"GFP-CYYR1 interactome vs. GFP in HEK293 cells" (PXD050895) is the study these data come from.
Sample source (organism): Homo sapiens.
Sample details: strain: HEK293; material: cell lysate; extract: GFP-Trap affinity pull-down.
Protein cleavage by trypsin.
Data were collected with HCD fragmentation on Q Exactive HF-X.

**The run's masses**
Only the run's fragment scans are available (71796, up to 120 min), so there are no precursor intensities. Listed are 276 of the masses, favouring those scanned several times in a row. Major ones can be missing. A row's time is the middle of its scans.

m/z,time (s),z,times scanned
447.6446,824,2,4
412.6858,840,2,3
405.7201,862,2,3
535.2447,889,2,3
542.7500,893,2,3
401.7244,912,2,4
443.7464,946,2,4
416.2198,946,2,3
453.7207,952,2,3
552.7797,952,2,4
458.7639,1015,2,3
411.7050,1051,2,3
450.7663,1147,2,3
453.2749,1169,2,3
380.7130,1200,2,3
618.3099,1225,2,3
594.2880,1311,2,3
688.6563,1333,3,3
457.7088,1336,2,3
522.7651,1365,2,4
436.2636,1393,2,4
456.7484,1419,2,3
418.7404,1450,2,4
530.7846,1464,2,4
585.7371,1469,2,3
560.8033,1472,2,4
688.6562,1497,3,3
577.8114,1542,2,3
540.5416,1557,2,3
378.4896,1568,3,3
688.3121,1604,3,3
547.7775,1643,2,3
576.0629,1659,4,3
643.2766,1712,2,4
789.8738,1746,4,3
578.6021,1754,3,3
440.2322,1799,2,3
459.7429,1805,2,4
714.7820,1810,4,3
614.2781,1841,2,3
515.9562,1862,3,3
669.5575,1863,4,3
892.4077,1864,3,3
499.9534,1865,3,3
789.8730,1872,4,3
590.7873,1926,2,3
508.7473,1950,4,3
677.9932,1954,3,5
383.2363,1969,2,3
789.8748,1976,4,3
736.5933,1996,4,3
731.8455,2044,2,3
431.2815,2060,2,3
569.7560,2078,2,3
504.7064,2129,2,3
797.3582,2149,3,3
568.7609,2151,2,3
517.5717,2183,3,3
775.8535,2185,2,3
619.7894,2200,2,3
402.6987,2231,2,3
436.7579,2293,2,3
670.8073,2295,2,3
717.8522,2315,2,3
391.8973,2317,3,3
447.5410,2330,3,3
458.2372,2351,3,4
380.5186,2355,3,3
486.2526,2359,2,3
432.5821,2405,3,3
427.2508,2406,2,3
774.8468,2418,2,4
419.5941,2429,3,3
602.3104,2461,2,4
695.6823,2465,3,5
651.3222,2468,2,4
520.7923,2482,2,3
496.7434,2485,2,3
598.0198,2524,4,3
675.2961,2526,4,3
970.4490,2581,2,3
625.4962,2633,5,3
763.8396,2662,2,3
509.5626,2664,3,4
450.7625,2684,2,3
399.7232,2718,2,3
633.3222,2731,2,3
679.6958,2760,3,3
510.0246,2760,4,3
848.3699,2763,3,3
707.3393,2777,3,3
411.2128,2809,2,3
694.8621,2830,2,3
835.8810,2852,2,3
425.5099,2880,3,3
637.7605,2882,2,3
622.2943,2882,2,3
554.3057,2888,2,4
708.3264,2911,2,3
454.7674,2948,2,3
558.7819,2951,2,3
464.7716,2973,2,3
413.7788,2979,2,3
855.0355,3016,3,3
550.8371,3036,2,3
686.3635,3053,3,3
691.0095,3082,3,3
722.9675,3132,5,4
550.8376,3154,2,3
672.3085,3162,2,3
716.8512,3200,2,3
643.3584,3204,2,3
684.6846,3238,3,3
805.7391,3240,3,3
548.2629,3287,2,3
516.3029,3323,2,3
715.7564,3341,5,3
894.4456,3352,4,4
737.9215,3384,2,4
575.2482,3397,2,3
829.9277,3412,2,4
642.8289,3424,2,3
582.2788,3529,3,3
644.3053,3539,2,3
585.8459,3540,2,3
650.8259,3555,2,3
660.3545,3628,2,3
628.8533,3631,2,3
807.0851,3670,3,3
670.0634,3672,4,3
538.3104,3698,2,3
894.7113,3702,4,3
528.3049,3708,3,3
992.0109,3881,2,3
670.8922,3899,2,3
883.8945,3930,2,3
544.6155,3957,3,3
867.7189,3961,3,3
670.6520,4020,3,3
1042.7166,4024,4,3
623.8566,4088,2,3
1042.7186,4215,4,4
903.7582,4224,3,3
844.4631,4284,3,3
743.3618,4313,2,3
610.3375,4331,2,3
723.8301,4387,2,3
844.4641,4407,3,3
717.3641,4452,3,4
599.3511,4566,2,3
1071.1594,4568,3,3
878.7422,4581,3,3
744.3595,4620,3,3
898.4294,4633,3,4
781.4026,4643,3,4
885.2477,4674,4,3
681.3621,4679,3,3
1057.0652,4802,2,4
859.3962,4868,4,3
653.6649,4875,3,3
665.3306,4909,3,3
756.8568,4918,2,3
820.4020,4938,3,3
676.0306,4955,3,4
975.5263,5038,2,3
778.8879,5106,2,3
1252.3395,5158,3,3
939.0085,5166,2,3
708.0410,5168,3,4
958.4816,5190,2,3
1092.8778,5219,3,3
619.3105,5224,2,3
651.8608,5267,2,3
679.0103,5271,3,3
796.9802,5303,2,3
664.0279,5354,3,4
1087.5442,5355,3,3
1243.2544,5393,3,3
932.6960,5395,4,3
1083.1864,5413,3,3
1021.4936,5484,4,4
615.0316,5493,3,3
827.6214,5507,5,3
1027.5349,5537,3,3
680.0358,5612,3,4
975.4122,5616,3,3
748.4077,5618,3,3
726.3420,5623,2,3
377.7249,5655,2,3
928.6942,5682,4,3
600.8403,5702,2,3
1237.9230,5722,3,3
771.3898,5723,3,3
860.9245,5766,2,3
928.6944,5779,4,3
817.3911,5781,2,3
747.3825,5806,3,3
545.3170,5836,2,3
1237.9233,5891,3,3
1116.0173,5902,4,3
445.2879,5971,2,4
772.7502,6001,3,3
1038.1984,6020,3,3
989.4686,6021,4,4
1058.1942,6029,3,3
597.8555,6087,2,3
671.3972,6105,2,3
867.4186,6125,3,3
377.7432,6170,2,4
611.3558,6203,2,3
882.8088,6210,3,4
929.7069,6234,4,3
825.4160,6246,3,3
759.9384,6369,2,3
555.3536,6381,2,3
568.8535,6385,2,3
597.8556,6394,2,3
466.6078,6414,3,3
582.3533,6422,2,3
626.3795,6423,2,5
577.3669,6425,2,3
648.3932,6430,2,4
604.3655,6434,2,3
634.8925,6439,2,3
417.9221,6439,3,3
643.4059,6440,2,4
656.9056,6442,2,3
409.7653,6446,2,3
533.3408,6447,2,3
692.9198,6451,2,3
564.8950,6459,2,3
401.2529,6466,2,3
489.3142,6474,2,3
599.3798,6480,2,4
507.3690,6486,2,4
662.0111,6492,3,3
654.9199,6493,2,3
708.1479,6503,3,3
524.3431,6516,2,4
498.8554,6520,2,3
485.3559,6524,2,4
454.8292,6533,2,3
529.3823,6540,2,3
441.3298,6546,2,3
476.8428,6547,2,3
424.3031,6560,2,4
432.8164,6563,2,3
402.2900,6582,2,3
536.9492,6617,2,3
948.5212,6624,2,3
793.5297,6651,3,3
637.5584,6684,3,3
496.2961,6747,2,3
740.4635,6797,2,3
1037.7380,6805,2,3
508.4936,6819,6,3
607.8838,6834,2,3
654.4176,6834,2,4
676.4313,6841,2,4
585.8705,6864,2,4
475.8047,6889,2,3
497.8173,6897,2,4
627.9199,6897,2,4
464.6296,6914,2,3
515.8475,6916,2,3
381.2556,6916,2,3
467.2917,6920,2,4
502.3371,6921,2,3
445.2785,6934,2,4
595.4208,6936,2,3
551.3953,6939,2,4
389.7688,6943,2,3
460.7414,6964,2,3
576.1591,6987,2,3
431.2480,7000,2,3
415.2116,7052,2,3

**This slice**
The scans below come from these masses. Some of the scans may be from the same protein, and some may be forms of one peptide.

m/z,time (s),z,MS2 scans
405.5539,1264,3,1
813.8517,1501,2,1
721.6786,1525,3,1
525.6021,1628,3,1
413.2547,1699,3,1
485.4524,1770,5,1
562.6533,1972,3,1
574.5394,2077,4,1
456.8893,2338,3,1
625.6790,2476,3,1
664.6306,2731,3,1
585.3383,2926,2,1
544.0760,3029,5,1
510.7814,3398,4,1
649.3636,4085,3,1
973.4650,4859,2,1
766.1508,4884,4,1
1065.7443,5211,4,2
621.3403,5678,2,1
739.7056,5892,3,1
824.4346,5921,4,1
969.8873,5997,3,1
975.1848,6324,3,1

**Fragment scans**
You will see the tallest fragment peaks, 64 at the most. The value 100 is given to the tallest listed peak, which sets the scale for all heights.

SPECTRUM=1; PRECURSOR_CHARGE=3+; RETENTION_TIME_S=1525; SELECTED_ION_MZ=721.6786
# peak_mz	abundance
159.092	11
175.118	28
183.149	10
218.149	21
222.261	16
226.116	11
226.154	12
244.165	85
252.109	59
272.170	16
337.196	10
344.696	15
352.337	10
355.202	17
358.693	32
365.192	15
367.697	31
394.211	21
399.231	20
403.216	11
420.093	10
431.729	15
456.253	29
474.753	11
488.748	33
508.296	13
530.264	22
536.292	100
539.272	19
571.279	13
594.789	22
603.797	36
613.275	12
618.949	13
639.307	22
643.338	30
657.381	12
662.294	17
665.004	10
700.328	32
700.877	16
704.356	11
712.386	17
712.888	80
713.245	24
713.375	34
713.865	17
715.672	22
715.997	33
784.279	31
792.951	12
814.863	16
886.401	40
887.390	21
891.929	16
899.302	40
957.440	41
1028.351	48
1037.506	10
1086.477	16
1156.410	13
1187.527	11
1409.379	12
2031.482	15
Peptide: RIEHPTAGNTEAWEDTHAK, very strong, 99%
Fragment assignments: b4+ = 536.292, y8+ = 957.440, y7+ = 886.401, b11++ = 603.797, prec-NH3+++ = 715.997, b9++ = 488.748, b6-H2O++ = 358.693, y6+ = 700.328, b6++ = 367.697, y4+ = 456.253, b12++ = 639.307, b10-H2O++ = 530.264, prec-H2O+++ = 715.672, b11-H2O++ = 594.789, b7-H2O++ = 394.211, y2+ = 218.149, b3+ = 399.231, b10++ = 539.272, y3+ = 355.202, y9+ = 1086.477, b8++ = 431.729, a4+ = 508.296, y5+ = 571.279, Imm-W = 159.092, b7++ = 403.216, y10+ = 1187.527, y3-H2O+ = 337.196

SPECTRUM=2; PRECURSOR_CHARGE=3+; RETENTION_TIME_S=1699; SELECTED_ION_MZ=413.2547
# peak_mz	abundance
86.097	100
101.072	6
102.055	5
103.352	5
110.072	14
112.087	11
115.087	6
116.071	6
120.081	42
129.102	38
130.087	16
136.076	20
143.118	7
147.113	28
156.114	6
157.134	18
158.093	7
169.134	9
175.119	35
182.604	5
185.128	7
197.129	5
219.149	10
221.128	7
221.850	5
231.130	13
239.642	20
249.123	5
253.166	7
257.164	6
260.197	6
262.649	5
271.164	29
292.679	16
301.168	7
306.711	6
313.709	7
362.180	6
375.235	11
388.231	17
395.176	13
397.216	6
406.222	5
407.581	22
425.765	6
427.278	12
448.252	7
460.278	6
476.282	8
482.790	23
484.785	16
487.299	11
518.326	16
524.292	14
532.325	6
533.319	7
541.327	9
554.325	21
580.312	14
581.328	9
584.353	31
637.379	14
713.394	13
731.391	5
Peptide: IRDRLPVNVR, very strong, 99%
Fragment assignments: Imm-L/I = 86.097, y1+ = 175.119, y5+ = 584.353, b4++ = 271.164, b8++ = 482.790, prec-NH3+++ = 407.581, y9-NH3++ = 554.325, y3+ = 388.231, y8++ = 484.785, y5++ = 292.679, b4-NH3+ = 524.292, b5-NH3+ = 637.379, Imm-R-NH3 = 112.087, y4+ = 487.299, internal PV-CO = 169.134, b4+ = 541.327, y1-NH3+ = 158.093, b2-NH3+ = 253.166, y2-NH3+ = 257.164, b7++ = 425.765, b9++ = 532.325, internal PV = 197.129, b4-NH3++ = 262.649

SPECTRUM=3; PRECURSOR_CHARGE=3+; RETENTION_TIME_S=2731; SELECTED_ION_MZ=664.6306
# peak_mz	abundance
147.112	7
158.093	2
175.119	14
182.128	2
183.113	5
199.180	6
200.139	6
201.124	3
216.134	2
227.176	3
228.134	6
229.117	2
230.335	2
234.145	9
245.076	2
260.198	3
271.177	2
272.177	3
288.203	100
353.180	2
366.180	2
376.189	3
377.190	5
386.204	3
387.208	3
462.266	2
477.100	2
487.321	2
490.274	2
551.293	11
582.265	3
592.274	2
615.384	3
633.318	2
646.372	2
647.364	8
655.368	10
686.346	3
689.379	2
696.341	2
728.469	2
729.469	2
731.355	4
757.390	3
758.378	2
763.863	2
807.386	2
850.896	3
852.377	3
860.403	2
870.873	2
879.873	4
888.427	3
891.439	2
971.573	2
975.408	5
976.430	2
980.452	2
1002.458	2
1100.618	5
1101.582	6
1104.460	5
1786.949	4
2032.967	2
Peptide: YRTFYEDEMASHLDSK, very strong, 99%
Fragment assignments: y2+ = 234.145, y1+ = 147.112, b8+ = 1104.460, b7+ = 975.408, b5+ = 731.355, b14++ = 879.873, y6+ = 686.346, y7+ = 757.390, y8+ = 888.427, b5++ = 366.180, b6+ = 860.403, y2-H2O+ = 216.134, b14-H2O++ = 870.873

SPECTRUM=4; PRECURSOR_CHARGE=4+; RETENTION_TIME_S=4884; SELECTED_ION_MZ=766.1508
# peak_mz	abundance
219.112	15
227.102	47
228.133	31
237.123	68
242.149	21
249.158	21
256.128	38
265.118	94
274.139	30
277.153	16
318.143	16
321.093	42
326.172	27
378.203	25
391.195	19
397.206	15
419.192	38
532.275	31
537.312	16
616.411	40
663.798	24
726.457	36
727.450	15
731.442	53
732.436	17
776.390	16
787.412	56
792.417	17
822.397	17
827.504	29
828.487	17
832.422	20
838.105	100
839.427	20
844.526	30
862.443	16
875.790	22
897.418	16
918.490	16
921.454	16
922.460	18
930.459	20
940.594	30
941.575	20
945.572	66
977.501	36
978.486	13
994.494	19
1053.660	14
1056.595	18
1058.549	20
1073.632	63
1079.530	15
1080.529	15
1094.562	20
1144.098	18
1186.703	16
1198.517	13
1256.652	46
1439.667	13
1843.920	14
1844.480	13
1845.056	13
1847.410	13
Peptide: TATYLPEVAKEQDWDQIQTIDSLLRK, strong, 90%
Fragment assignments: y21+++ = 838.105, y8+ = 945.572, y9+ = 1073.632, y6+ = 731.442, y21++ = 1256.652, y5+ = 616.411, b3-H2O+ = 256.128, b4-H2O+ = 419.192, b5-H2O+ = 532.275, y7+ = 844.526, b3+ = 274.139, y7-NH3+ = 827.504, internal PEV = 326.172, internal TYL = 378.203, y22+++ = 875.790, y17++ = 1058.549, y16++ = 994.494, y9-NH3+ = 1056.595, y10+ = 1186.703, b7+ = 776.390, y9++ = 537.312, internal PEVA = 397.206

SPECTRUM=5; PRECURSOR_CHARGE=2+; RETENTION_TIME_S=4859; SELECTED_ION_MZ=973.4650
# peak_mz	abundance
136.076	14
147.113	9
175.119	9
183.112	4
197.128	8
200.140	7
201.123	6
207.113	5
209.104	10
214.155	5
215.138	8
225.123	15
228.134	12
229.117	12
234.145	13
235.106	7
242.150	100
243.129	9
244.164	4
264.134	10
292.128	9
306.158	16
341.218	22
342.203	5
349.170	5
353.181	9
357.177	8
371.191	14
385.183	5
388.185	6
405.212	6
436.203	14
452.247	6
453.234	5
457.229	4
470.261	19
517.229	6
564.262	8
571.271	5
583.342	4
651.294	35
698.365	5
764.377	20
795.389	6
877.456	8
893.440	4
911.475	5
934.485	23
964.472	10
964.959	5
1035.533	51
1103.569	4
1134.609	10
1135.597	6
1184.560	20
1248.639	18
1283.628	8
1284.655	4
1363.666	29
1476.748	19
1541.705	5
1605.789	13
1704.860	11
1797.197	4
Peptide: QYLEEVGYTDTILDMR, strong, 90%
Fragment assignments: y10+ = 1184.560, y2+ = 306.158, Imm-Y = 136.076, a2+ = 264.134, y8+ = 964.472, y1+ = 175.119, b2+ = 292.128, y11+ = 1283.628, b3+ = 405.212, b4-NH3+ = 517.229, b3-NH3+ = 388.185, y13+ = 1541.705
Likely also present: LQVELDNVTGLLSQSDSK, charge 2, m/z 973.51; its peaks: y1+ = 147.113, y2+ = 234.145, b2+ = 242.150, b3+ = 341.218, y3+ = 349.170, y4+ = 436.203, b4+ = 470.261, y5+ = 564.262, b5+ = 583.342, y6+ = 651.294, b6+ = 698.365, y7+ = 764.377, y8+ = 877.456, b8+ = 911.475, y9+ = 934.485, y10+ = 1035.533, y12+ = 1248.639, y13+ = 1363.666, y14+ = 1476.748, y15+ = 1605.789, y16+ = 1704.860

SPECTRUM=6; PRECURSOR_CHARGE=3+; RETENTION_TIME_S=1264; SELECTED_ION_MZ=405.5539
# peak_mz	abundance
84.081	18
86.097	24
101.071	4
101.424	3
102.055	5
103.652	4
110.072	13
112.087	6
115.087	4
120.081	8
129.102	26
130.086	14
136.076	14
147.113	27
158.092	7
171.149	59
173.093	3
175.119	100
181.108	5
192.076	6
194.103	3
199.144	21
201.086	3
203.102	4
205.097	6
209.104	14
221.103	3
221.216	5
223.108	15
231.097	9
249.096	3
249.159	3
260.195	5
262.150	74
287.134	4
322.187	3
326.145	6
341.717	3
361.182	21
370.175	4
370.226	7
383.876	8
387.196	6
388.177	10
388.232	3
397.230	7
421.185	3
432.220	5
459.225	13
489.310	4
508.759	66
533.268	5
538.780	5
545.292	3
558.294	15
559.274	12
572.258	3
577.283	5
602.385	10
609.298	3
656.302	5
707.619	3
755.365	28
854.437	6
Peptide: VVVTGREPDSR, very strong, 98%
Fragment assignments: y1+ = 175.119, y2+ = 262.150, y9++ = 508.759, a2+ = 171.149, b2+ = 199.144, y10++ = 558.294, y8++ = 459.225, y1-NH3+ = 158.092, Imm-R-NH3 = 112.087, Imm-E = 102.055

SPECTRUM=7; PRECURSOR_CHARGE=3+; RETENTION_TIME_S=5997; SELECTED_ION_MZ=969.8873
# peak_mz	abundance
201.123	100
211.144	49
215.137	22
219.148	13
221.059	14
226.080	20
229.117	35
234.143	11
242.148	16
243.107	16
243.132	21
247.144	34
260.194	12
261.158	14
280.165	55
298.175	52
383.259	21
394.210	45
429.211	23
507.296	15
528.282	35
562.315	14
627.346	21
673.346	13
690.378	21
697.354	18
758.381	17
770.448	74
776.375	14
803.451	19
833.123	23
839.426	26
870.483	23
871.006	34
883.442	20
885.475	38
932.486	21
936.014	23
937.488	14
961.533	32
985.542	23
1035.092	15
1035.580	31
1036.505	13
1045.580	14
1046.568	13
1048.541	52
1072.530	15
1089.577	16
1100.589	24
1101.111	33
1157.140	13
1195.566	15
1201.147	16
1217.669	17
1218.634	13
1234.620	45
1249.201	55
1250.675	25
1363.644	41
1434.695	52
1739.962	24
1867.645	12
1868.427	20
Peptide: LSPLPSLMVVMPLAQIKQPMTLGTITK, strong, 90%
Fragment assignments: b2+ = 201.123, b3-H2O+ = 280.165, y23++ = 1249.201, b3+ = 298.175, internal PSLMV = 528.282, y9+ = 961.533, y20++ = 1100.589, y17++ = 936.014, internal PSLM = 429.211, y18++ = 985.542, internal PSLMVV = 627.346, y11+ = 1217.669, y10+ = 1089.577, y19++ = 1035.092, y21++ = 1157.140

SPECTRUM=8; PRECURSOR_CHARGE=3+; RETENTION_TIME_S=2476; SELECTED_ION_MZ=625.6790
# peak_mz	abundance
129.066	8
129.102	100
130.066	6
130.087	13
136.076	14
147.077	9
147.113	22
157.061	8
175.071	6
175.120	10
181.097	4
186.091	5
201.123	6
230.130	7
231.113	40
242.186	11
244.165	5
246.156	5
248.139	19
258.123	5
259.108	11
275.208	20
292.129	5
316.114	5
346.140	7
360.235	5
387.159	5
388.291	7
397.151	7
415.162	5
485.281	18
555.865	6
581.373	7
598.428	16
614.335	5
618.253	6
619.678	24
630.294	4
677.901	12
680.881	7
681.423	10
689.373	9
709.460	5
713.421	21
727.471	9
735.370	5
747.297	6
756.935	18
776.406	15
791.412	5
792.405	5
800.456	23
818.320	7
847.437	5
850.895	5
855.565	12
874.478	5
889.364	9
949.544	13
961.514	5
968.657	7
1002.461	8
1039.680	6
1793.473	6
Peptide: QFSSADEAALKEPIIKK, very strong, 99%
Fragment assignments: y1-H2O+ = 129.102, prec-H2O+++ = 619.678, y15++ = 800.456, y1+ = 147.113, y13++ = 713.421, y2+ = 275.208, a2+ = 248.139, y14++ = 756.935, y5+ = 598.428, y1-NH3+ = 130.087, y7+ = 855.565, y12++ = 677.901, internal LK = 242.186, b2-NH3+ = 259.108, b9-H2O+ = 889.364, internal SS-CO = 147.077, y6+ = 727.471, internal SS-H2O = 157.061, b10-H2O+ = 1002.461, b3-NH3+ = 346.140, y8+ = 968.657, y3+ = 388.291, y10++ = 555.865, y9+ = 1039.680, internal SS = 175.071, b7-H2O+ = 747.297, b6-H2O+ = 618.253, b14-H2O++ = 735.370, y6-H2O+ = 709.460, internal ADE = 316.114, b2-H2O+ = 258.123, b15-NH3++ = 792.405, b12-H2O++ = 630.294

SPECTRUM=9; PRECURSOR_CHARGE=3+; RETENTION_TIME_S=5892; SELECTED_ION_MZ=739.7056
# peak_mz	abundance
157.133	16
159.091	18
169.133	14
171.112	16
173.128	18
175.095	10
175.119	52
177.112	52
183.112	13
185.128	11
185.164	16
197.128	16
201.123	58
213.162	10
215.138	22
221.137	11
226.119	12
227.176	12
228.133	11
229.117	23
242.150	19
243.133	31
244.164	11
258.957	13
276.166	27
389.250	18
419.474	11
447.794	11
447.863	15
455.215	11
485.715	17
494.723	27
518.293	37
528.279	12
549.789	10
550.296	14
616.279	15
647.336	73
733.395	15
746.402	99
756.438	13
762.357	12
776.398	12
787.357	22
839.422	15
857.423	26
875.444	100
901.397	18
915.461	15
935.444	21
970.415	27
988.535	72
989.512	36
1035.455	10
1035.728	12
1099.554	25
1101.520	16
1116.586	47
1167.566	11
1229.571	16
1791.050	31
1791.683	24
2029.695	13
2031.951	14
Peptide: [-17.0265]-QDFGDKINSLQLEVEELTR, very strong, 99%
Fragment assignments: y7+ = 875.444, y6+ = 746.402, y5+ = 647.336, y8+ = 988.535, internal SL = 201.123, y1+ = 175.119, y9+ = 1116.586, y4+ = 518.293, internal LE = 243.133, b9++ = 494.723, y2+ = 276.166, b9-H2O+ = 970.415, y9-NH3+ = 1099.554, internal EV = 229.117, b7+ = 787.357, internal LT = 215.138, internal LQ = 242.150, y3+ = 389.250, internal SL-CO = 173.128, b8+ = 901.397, b9-H2O++ = 485.715, b10+ = 1101.520, b11+ = 1229.571, internal LT-H2O = 197.128, y9-H2O++ 13C = 550.296, internal SL-H2O = 183.112, internal IN = 228.133, y9-H2O++ = 549.789

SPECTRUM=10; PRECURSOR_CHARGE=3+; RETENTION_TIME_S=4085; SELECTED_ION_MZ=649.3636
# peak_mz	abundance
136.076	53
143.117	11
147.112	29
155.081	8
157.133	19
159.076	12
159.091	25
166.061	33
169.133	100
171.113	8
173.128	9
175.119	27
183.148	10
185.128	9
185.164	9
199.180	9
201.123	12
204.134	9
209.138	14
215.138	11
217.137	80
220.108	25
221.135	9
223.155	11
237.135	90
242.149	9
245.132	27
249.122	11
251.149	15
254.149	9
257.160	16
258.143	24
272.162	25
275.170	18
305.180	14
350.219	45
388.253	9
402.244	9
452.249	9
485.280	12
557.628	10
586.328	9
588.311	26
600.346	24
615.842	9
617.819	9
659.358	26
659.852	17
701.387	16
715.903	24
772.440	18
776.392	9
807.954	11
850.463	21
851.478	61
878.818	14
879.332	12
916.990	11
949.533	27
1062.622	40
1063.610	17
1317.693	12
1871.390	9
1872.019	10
Peptide: LMSALLSGLTDRNSVIQK, very strong, 99%
Fragment assignments: a2+ = 217.137, y16++ = 851.478, y1+ = 147.112, b2+ = 245.132, y12++ = 659.358, internal SAL = 272.162, y13++ = 715.903, y2-NH3+ = 258.143, y14++ = 772.440, y2+ = 275.170, y2-H2O+ = 257.160, y12+ = 1317.693, y15++ = 807.954, y17++ = 916.990, internal SAL-H2O = 254.149, y3+ = 388.253, y11++ = 615.842
Likely also present: VHLVGIDIFTGK, charge 2, m/z 649.88; its peaks: y2+ = 204.134, b2+ = 237.135, y3+ = 305.180, b3+ = 350.219, y4+ = 452.249, y8+ = 850.463, y9+ = 949.533, y10+ = 1062.622

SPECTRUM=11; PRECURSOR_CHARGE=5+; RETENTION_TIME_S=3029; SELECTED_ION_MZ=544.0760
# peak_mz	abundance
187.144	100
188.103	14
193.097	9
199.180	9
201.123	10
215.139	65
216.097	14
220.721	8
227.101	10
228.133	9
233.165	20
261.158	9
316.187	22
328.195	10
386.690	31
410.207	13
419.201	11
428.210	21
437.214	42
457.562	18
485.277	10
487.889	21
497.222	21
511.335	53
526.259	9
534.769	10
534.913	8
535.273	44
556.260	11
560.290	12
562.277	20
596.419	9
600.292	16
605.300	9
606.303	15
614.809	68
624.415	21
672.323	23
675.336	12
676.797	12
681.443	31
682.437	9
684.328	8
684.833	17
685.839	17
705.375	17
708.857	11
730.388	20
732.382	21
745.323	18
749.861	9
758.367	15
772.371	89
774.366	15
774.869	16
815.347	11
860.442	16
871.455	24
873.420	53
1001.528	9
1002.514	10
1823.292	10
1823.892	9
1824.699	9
Peptide: RFDHMQQHSGQHLITAVADHLFK, strong, 90%
Fragment assignments: b12+++ = 497.222, y6+ = 730.388, b12++ = 745.323, b15+++ = 606.303, b11++ = 676.797, b4+ = 556.260, b3+ = 419.201, b6+ = 815.347, y9+ = 1001.528, b13+++ = 534.913

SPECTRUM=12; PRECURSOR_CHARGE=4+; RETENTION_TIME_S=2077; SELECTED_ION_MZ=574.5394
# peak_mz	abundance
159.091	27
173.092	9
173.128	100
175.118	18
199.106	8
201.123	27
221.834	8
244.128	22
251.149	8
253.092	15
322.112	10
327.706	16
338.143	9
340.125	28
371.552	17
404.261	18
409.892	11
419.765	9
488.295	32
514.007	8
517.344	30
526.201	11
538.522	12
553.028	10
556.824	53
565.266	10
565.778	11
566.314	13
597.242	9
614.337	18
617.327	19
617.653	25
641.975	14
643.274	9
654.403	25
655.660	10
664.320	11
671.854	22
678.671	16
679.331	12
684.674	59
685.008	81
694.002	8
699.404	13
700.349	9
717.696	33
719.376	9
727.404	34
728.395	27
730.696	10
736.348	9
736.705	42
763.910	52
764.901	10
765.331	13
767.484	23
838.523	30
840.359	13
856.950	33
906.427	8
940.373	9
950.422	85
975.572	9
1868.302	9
Peptide: SGVSDHWALDDHHALHLTRK, very strong, 99%
Fragment assignments: y17+++ 13C = 685.008, y17+++ = 684.674, y9++ = 556.824, y13++ = 763.910, y19+++ = 736.705, y14++ = 856.950, y18+++ = 717.696, y8++ = 488.295, y4+ = 517.344, y7+ = 838.523, internal SDH = 340.125, Imm-W = 159.091, y12++ = 728.395, y5+ = 654.403, y6+ = 767.484, y11++ = 671.854, b3+ = 244.128, y15+++ = 617.327, y3+ = 404.261, y10++ = 614.337, y9+++ = 371.552, y5++ = 327.706, internal DH = 253.092, b8+ = 840.359, y18++++ = 538.522, internal SDHW = 526.201, y10+++ = 409.892, y16+++ = 655.660, internal SDH-H2O = 322.112, y8+ = 975.572, y7++ = 419.765, internal LH = 251.149

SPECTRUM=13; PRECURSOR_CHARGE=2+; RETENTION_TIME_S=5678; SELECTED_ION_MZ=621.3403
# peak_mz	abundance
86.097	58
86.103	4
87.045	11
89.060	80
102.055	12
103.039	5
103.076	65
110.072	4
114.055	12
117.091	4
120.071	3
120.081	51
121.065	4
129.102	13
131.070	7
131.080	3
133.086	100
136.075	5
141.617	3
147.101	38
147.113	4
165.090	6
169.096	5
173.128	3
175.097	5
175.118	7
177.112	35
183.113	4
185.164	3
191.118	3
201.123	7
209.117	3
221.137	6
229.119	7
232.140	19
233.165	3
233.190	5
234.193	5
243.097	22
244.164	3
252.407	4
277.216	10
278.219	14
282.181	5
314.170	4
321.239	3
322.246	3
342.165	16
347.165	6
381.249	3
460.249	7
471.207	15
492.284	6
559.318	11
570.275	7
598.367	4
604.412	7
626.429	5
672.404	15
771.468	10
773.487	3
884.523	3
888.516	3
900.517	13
Peptide: unassigned

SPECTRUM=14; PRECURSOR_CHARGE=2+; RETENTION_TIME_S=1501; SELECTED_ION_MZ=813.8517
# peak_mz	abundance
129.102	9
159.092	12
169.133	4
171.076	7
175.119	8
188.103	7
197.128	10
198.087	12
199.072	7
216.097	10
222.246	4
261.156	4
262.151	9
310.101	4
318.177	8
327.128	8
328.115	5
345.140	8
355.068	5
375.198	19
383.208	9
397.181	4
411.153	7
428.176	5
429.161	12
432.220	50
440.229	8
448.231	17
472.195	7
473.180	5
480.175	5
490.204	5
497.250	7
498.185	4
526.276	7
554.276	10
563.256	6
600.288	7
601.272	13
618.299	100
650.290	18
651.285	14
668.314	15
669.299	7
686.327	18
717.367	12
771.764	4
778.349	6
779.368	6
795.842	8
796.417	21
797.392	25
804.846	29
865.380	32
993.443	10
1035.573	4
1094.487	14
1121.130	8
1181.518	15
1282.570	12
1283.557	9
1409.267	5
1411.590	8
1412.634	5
Peptide: QSETSTQSQSDWSR, very strong, 99%
Fragment assignments: y7+ = 865.380, prec-H2O++ = 804.846, y5+ = 650.290, y3+ = 448.231, y10+ = 1181.518, y9+ = 1094.487, y11+ = 1282.570, Imm-W = 159.092, b4-NH3+ = 429.161, b2-H2O+ = 198.087, b2+ = 216.097, y8+ = 993.443, y2+ = 262.151, y1+ = 175.119, b3+ = 345.140, b3-H2O+ = 327.128, b2-NH3+ = 199.072, a2+ = 188.103, y6+ = 778.349, y4+ = 563.256, b3-NH3+ = 328.115, b4-H2O+ = 428.176

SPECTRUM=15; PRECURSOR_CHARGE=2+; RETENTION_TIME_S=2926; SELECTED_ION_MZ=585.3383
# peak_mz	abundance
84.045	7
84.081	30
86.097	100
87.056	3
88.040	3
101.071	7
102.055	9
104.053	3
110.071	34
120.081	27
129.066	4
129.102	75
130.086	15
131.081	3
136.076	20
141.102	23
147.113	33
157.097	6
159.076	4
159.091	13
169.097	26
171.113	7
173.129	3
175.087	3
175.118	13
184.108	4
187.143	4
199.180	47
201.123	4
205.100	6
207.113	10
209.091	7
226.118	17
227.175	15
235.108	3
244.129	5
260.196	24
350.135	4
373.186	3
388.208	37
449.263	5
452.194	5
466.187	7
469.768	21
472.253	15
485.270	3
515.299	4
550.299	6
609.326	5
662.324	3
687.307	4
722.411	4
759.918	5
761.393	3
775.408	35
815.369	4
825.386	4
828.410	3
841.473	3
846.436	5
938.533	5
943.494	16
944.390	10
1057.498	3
Peptide: ILPAPQFGAQK, very strong, 99%
Fragment assignments: Imm-L/I = 86.097, y1-H2O+ = 129.102, a2+ = 199.180, y7++ = 388.208, y7+ = 775.408, y1+ = 147.113, Imm-K-NH3 = 84.081, Imm-F = 120.081, internal PA = 169.097, internal PA-CO = 141.102, internal PQ = 226.118, y9+ = 943.494, y9++ = 472.253, y1-NH3+ = 130.086, b2+ = 227.175, Imm-Q-NH3 = 84.045, Imm-Q = 101.071, y5+ = 550.299, internal GA = 129.066, internal PQF = 373.186

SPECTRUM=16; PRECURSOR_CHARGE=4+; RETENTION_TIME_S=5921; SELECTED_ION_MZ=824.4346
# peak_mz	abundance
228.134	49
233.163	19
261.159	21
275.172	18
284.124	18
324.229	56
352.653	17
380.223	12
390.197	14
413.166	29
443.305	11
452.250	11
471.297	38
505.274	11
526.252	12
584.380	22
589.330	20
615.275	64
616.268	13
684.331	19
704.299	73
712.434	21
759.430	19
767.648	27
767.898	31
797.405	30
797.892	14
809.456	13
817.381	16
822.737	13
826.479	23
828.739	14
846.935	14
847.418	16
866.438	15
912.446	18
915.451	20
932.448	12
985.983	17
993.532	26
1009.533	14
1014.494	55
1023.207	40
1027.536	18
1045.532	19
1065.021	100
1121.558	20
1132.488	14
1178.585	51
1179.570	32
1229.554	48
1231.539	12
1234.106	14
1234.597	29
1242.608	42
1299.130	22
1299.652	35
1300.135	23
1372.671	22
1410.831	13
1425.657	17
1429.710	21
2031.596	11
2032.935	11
Peptide: NIPLLFLQNITGFMVGREYEAEGIAKDGAK, very strong, 99%
Fragment assignments: y20++ = 1065.021, internal IPL = 324.229, y19++ = 1014.494, y22++ = 1178.585, b2+ = 228.134, y23++ = 1242.608, y28+++ = 1023.207, internal PLLF = 471.297, y28++++ 13C = 767.898, y15++ = 797.405, y12-NH3+ = 1234.597, y28++++ = 767.648, internal PLLFL = 584.380, y24++ = 1299.130, y25++ = 1372.671, internal PLLFLQ = 712.434, internal LF = 261.159, y25+++ = 915.451, y21++ = 1121.558, y6+ = 589.330, y8+ = 759.430, internal LF-CO = 233.163, y17++ = 912.446, y3+ = 275.172, y18++ = 985.983, y24+++ = 866.438, y16++ = 846.935, y4+ = 390.197, y23+++ = 828.739, y23-NH3++ = 1234.106, y8++ = 380.223
Likely also present: TFPPDLNFLPVPGEELPEECAR, charge 3, m/z 824.07; its peaks: y6+ = 704.299, y7+ = 817.381, b8+ = 932.448, b9+ = 1045.532, y10+ = 1132.488, y13+ = 1425.657

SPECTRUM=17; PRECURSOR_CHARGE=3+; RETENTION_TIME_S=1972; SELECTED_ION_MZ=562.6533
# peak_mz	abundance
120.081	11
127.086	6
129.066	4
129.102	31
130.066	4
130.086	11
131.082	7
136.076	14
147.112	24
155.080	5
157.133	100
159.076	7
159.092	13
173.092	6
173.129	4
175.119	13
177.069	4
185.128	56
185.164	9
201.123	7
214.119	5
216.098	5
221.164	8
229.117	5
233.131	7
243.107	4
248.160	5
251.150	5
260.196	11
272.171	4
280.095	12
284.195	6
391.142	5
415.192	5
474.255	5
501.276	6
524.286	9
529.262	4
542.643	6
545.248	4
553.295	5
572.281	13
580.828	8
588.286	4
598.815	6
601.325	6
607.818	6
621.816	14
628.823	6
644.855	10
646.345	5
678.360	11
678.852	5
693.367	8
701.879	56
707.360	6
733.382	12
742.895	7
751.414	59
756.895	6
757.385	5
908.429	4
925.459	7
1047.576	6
Peptide: ALVNQLHERVEHIK, very strong, 99%
Fragment assignments: a2+ = 157.133, y12++ = 751.414, b2+ = 185.128, y11++ = 701.879, y1-H2O+ = 129.102, y1+ = 147.112, y2+ = 260.196, y1-NH3+ = 130.086, y10++ = 644.855, y8++ = 524.286, b10++ = 580.828, y11-NH3++ = 693.367, y12-NH3++ = 742.895, internal VE-CO = 201.123, y8+ = 1047.576, b3+ = 284.195, y12+++ = 501.276, internal LH = 251.150, internal VN = 214.119, internal VE = 229.117, internal NQ = 243.107

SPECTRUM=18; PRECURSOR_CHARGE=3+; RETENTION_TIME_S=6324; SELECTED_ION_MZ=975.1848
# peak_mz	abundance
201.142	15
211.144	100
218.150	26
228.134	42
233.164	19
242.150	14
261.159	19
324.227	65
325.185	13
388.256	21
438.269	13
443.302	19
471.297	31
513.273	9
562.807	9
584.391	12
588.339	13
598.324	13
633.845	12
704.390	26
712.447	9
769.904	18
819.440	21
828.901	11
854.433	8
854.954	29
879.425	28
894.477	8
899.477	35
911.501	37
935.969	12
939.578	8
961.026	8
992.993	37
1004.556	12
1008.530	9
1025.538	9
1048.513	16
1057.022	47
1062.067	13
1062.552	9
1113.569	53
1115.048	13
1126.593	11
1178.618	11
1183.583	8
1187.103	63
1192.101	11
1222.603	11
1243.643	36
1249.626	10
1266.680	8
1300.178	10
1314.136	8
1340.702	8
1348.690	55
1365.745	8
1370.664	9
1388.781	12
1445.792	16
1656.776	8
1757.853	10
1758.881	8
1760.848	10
Compared with scan 16, this peptide measures about 371.18 Da lighter. Shared peaks include scan 16's b2+. Moved by the same mass, divided by the ion's charge: scan 16's y6+ to 218.150 (y2+ here), y8+ to 388.256 (y4+ here), y19++ to 828.901 (y15++ here), y20++ to 879.425 (y16++ here), y21++ to 935.969 (y17++ here).
Peptide: NIPLLFLQNITGFMVGREYEAEGIAK, very strong, 99%
Fragment assignments: internal IP = 211.144, internal IPL = 324.227, y21++ = 1187.103, y24++ = 1348.690, y20++ = 1113.569, y19++ = 1057.022, b2+ = 228.134, y18++ = 992.993, y22++ = 1243.643, y24+++ = 899.477, internal PLLF = 471.297, y16++ = 879.425, y2+ = 218.150, y4+ = 388.256, internal LF = 261.159, internal LF-CO = 233.164, y19-NH3++ = 1048.513, internal LQ = 242.150, y6+ = 588.339, b3+ = 325.185, b4+ = 438.269, y17++ = 935.969, y11+ = 1222.603, y15++ = 828.901, y16+ = 1757.853, y23++ = 1300.178, y15+ = 1656.776, b8+ = 939.578

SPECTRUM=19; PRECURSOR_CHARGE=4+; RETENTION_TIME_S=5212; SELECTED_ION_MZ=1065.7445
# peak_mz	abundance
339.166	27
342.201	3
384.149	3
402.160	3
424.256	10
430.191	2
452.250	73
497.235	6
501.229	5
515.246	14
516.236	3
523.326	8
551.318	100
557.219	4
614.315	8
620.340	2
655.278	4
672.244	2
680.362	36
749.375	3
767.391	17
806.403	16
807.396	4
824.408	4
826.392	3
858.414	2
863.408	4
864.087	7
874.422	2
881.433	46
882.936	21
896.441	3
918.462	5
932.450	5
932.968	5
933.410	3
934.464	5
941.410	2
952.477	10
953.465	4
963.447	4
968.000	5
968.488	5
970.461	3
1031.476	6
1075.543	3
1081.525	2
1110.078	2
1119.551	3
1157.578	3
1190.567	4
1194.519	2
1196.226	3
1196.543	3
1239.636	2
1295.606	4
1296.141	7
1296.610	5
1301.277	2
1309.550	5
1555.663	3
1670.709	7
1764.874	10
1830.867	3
Peptide: TDSQKDQEVYDFVDPNTEDVAVPEQGNAHIGSFVSFFK, strong, 90%
Fragment assignments: y16++ = 882.936, y16+ = 1764.874, y24+++ = 864.087, b14+ = 1670.709, b9+ = 1031.476, y18++ = 968.000, b11+ = 1309.550, y8+ = 918.462, b11++ = 655.278, b9++ = 516.236, b13+ = 1555.663, b10+ = 1194.519, y11++ = 620.340, y16-NH3++ = 874.422, b16++ = 941.410, y11+ = 1239.636

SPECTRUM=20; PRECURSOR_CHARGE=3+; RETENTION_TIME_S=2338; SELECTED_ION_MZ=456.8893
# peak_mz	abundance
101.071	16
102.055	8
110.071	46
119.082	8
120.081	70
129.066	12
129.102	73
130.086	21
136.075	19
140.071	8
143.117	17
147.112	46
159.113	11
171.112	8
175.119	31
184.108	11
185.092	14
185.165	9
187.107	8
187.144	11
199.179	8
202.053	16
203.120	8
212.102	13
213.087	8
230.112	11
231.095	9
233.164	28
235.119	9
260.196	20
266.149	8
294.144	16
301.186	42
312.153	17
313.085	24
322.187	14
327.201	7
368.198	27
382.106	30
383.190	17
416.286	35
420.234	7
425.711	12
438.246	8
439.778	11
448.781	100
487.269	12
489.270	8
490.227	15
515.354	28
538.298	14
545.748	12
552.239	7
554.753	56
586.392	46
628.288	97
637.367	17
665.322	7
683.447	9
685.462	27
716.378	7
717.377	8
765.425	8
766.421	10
Peptide: IFEEDFQRER, very strong, 99%
Fragment assignments: y9++ = 628.288, Imm-F = 120.081, y8++ = 554.753, y1+ = 175.119, a2+ = 233.164, y5++ = 368.198, Imm-Q = 101.071, y7++ = 490.227, y8-H2O++ = 545.748, y6++ = 425.711, Imm-E = 102.055, y5-H2O+ = 717.377
Likely also present: KQMVIDVLHPGK, charge 3, m/z 455.60; its peaks: y1+ = 147.112, y3+ = 301.186, y4+ = 438.246, b4+ = 487.269, y7+ = 765.425

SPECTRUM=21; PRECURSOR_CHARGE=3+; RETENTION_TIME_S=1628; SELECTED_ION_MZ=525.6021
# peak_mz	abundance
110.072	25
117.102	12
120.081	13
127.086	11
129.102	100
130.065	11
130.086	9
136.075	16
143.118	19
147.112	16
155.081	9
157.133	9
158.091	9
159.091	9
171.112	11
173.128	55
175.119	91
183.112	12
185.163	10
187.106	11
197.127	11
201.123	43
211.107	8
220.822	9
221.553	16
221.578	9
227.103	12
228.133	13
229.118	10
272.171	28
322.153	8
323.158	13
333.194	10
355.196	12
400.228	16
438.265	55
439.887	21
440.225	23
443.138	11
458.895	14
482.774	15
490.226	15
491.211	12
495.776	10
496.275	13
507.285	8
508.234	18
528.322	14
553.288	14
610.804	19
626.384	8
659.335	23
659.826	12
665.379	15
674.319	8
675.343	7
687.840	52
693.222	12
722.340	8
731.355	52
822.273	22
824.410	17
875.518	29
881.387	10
Peptide: LSGPDDDPLHKQPR, very strong, 99%
Fragment assignments: y1+ = 175.119, y7++ = 438.265, a2+ = 173.128, y13++ = 731.355, y12++ = 687.840, b2+ = 201.123, y7+ = 875.518, y2+ = 272.171, Imm-H = 110.072, y11++ = 659.335, y11+++ 13C = 440.225, y11+++ = 439.887, y10++ = 610.804, y3+ = 400.228, y5+ = 665.379, y4+ = 528.322, y12+++ = 458.895, y9++ = 553.288, y8++ 13C = 496.275, b2-H2O+ = 183.112, b4+ = 355.196, internal GP-CO = 127.086, internal PDDD = 443.138, y8++ = 495.776, y5++ = 333.194, internal GP = 155.081, y1-NH3+ = 158.091, y13-H2O++ = 722.340

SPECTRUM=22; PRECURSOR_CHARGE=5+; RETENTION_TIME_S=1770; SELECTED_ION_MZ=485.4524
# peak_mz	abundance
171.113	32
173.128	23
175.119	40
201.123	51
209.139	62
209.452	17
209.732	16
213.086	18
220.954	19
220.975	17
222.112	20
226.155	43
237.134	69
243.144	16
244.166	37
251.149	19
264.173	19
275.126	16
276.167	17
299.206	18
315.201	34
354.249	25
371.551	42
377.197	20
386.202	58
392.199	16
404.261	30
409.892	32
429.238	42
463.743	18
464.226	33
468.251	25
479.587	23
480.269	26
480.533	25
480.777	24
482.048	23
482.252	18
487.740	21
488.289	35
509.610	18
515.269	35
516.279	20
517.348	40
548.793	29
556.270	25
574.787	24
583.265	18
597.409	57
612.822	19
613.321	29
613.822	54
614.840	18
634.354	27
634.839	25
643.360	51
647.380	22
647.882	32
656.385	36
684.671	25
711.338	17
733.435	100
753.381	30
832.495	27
Compared with scan 12, the neutral mass is about 128.10 Da heavier. Shared peaks include scan 12's y3+, y4+, y8++, y9+++, y10+++ and y17+++.
Peptide: KSGVSDHWALDDHHALHLTRK, strong, 90%
Fragment assignments: y9+++ = 371.551, y4+ = 517.348, y8++ = 488.289, y10+++ = 409.892, y3+ = 404.261, y17+++ = 684.671, b6-H2O+ = 556.270, prec-NH3^5 = 482.048, prec-NH3^5 13C = 482.252, y13+++ = 509.610, b7+ = 711.338

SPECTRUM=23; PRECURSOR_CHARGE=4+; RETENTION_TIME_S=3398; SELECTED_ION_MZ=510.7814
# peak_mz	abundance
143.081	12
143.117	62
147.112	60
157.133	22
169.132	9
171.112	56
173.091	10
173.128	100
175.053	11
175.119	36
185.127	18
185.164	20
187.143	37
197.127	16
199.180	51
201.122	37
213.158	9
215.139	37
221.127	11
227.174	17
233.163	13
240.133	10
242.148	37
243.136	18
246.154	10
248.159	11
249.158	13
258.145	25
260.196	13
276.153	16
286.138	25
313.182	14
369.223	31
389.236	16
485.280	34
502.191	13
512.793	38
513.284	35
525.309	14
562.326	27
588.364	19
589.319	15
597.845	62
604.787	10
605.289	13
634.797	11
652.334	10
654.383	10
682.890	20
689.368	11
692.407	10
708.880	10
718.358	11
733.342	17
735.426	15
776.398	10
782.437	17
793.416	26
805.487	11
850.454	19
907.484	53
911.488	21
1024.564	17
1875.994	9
Peptide: IQAAEYGLAVLEEKHQLK, very strong, 99%
Fragment assignments: y10++ = 597.845, y1+ = 147.112, y8++ = 512.793, b2+ = 242.148, y9++ = 562.326, y7+ = 911.488, y12++ = 682.890, b7+ = 733.342, y6+ = 782.437, y8+ = 1024.564, y10-NH3++ = 589.319, y4+ = 525.309, b3+ = 313.182, y2+ = 260.196, y11++ = 654.383, b17-H2O+ = 1875.994

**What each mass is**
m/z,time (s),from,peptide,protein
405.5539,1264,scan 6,VVVTGREPDSR,KCTD7
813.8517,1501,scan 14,QSETSTQSQSDWSR,SERGEF
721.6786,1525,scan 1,RIEHPTAGNTEAWEDTHAK,NF1
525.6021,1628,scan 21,LSGPDDDPLHKQPR,DPP9
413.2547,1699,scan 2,IRDRLPVNVR,AARSD1
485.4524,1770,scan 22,KSGVSDHWALDDHHALHLTRK,MCCC2
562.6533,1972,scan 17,ALVNQLHERVEHIK,MCCC2
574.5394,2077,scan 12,SGVSDHWALDDHHALHLTRK,MCCC2
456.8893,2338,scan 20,IFEEDFQRER,TNIP1
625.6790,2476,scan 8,QFSSADEAALKEPIIKK,MCCC2
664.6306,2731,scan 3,YRTFYEDEMASHLDSK,AKAP8L
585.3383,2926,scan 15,ILPAPQFGAQK,BCAS3
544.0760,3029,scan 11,RFDHMQQHSGQHLITAVADHLFK,AARSD1
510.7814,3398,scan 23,IQAAEYGLAVLEEKHQLK,BICD2
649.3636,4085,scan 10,LMSALLSGLTDRNSVIQK,ECPAS
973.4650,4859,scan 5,QYLEEVGYTDTILDMR,STRN4
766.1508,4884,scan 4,TATYLPEVAKEQDWDQIQTIDSLLRK,AMMECR1L
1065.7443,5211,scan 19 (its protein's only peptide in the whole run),TDSQKDQEVYDFVDPNTEDVAVPEQGNAHIGSFVSFFK,LRCH2 (rests on one peptide)
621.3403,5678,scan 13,not assigned,-
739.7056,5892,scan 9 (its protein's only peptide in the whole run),[-17.0265]-QDFGDKINSLQLEVEELTR,RUFY3 (or a close relative) (rests on one peptide)
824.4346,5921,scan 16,NIPLLFLQNITGFMVGREYEAEGIAKDGAK,MCCC2
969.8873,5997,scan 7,LSPLPSLMVVMPLAQIKQPMTLGTITK,BCAS3
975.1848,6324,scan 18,NIPLLFLQNITGFMVGREYEAEGIAK,MCCC2

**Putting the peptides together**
- Scans 2 and 11: 2 peptides of Alanyl-tRNA editing protein Aarsd1 (AARSD1, Q9BTE6). These scans cover residues 102-124 and 162-171 of its 412 residues.
- Scans 7 and 15: 2 peptides of BCAS3 microtubule associated cell migration factor (BCAS3, Q9H6U6). These scans cover residues 128-138 and 517-543 of its 928 residues.
- Scans 8, 12, 16, 17, 18 and 22: 6 peptides of Methylcrotonoyl-CoA carboxylase beta chain, mitochondrial (MCCC2, Q9HCC0). These scans cover residues 51-64, 269-289, 395-424 and 496-512 of its 563 residues.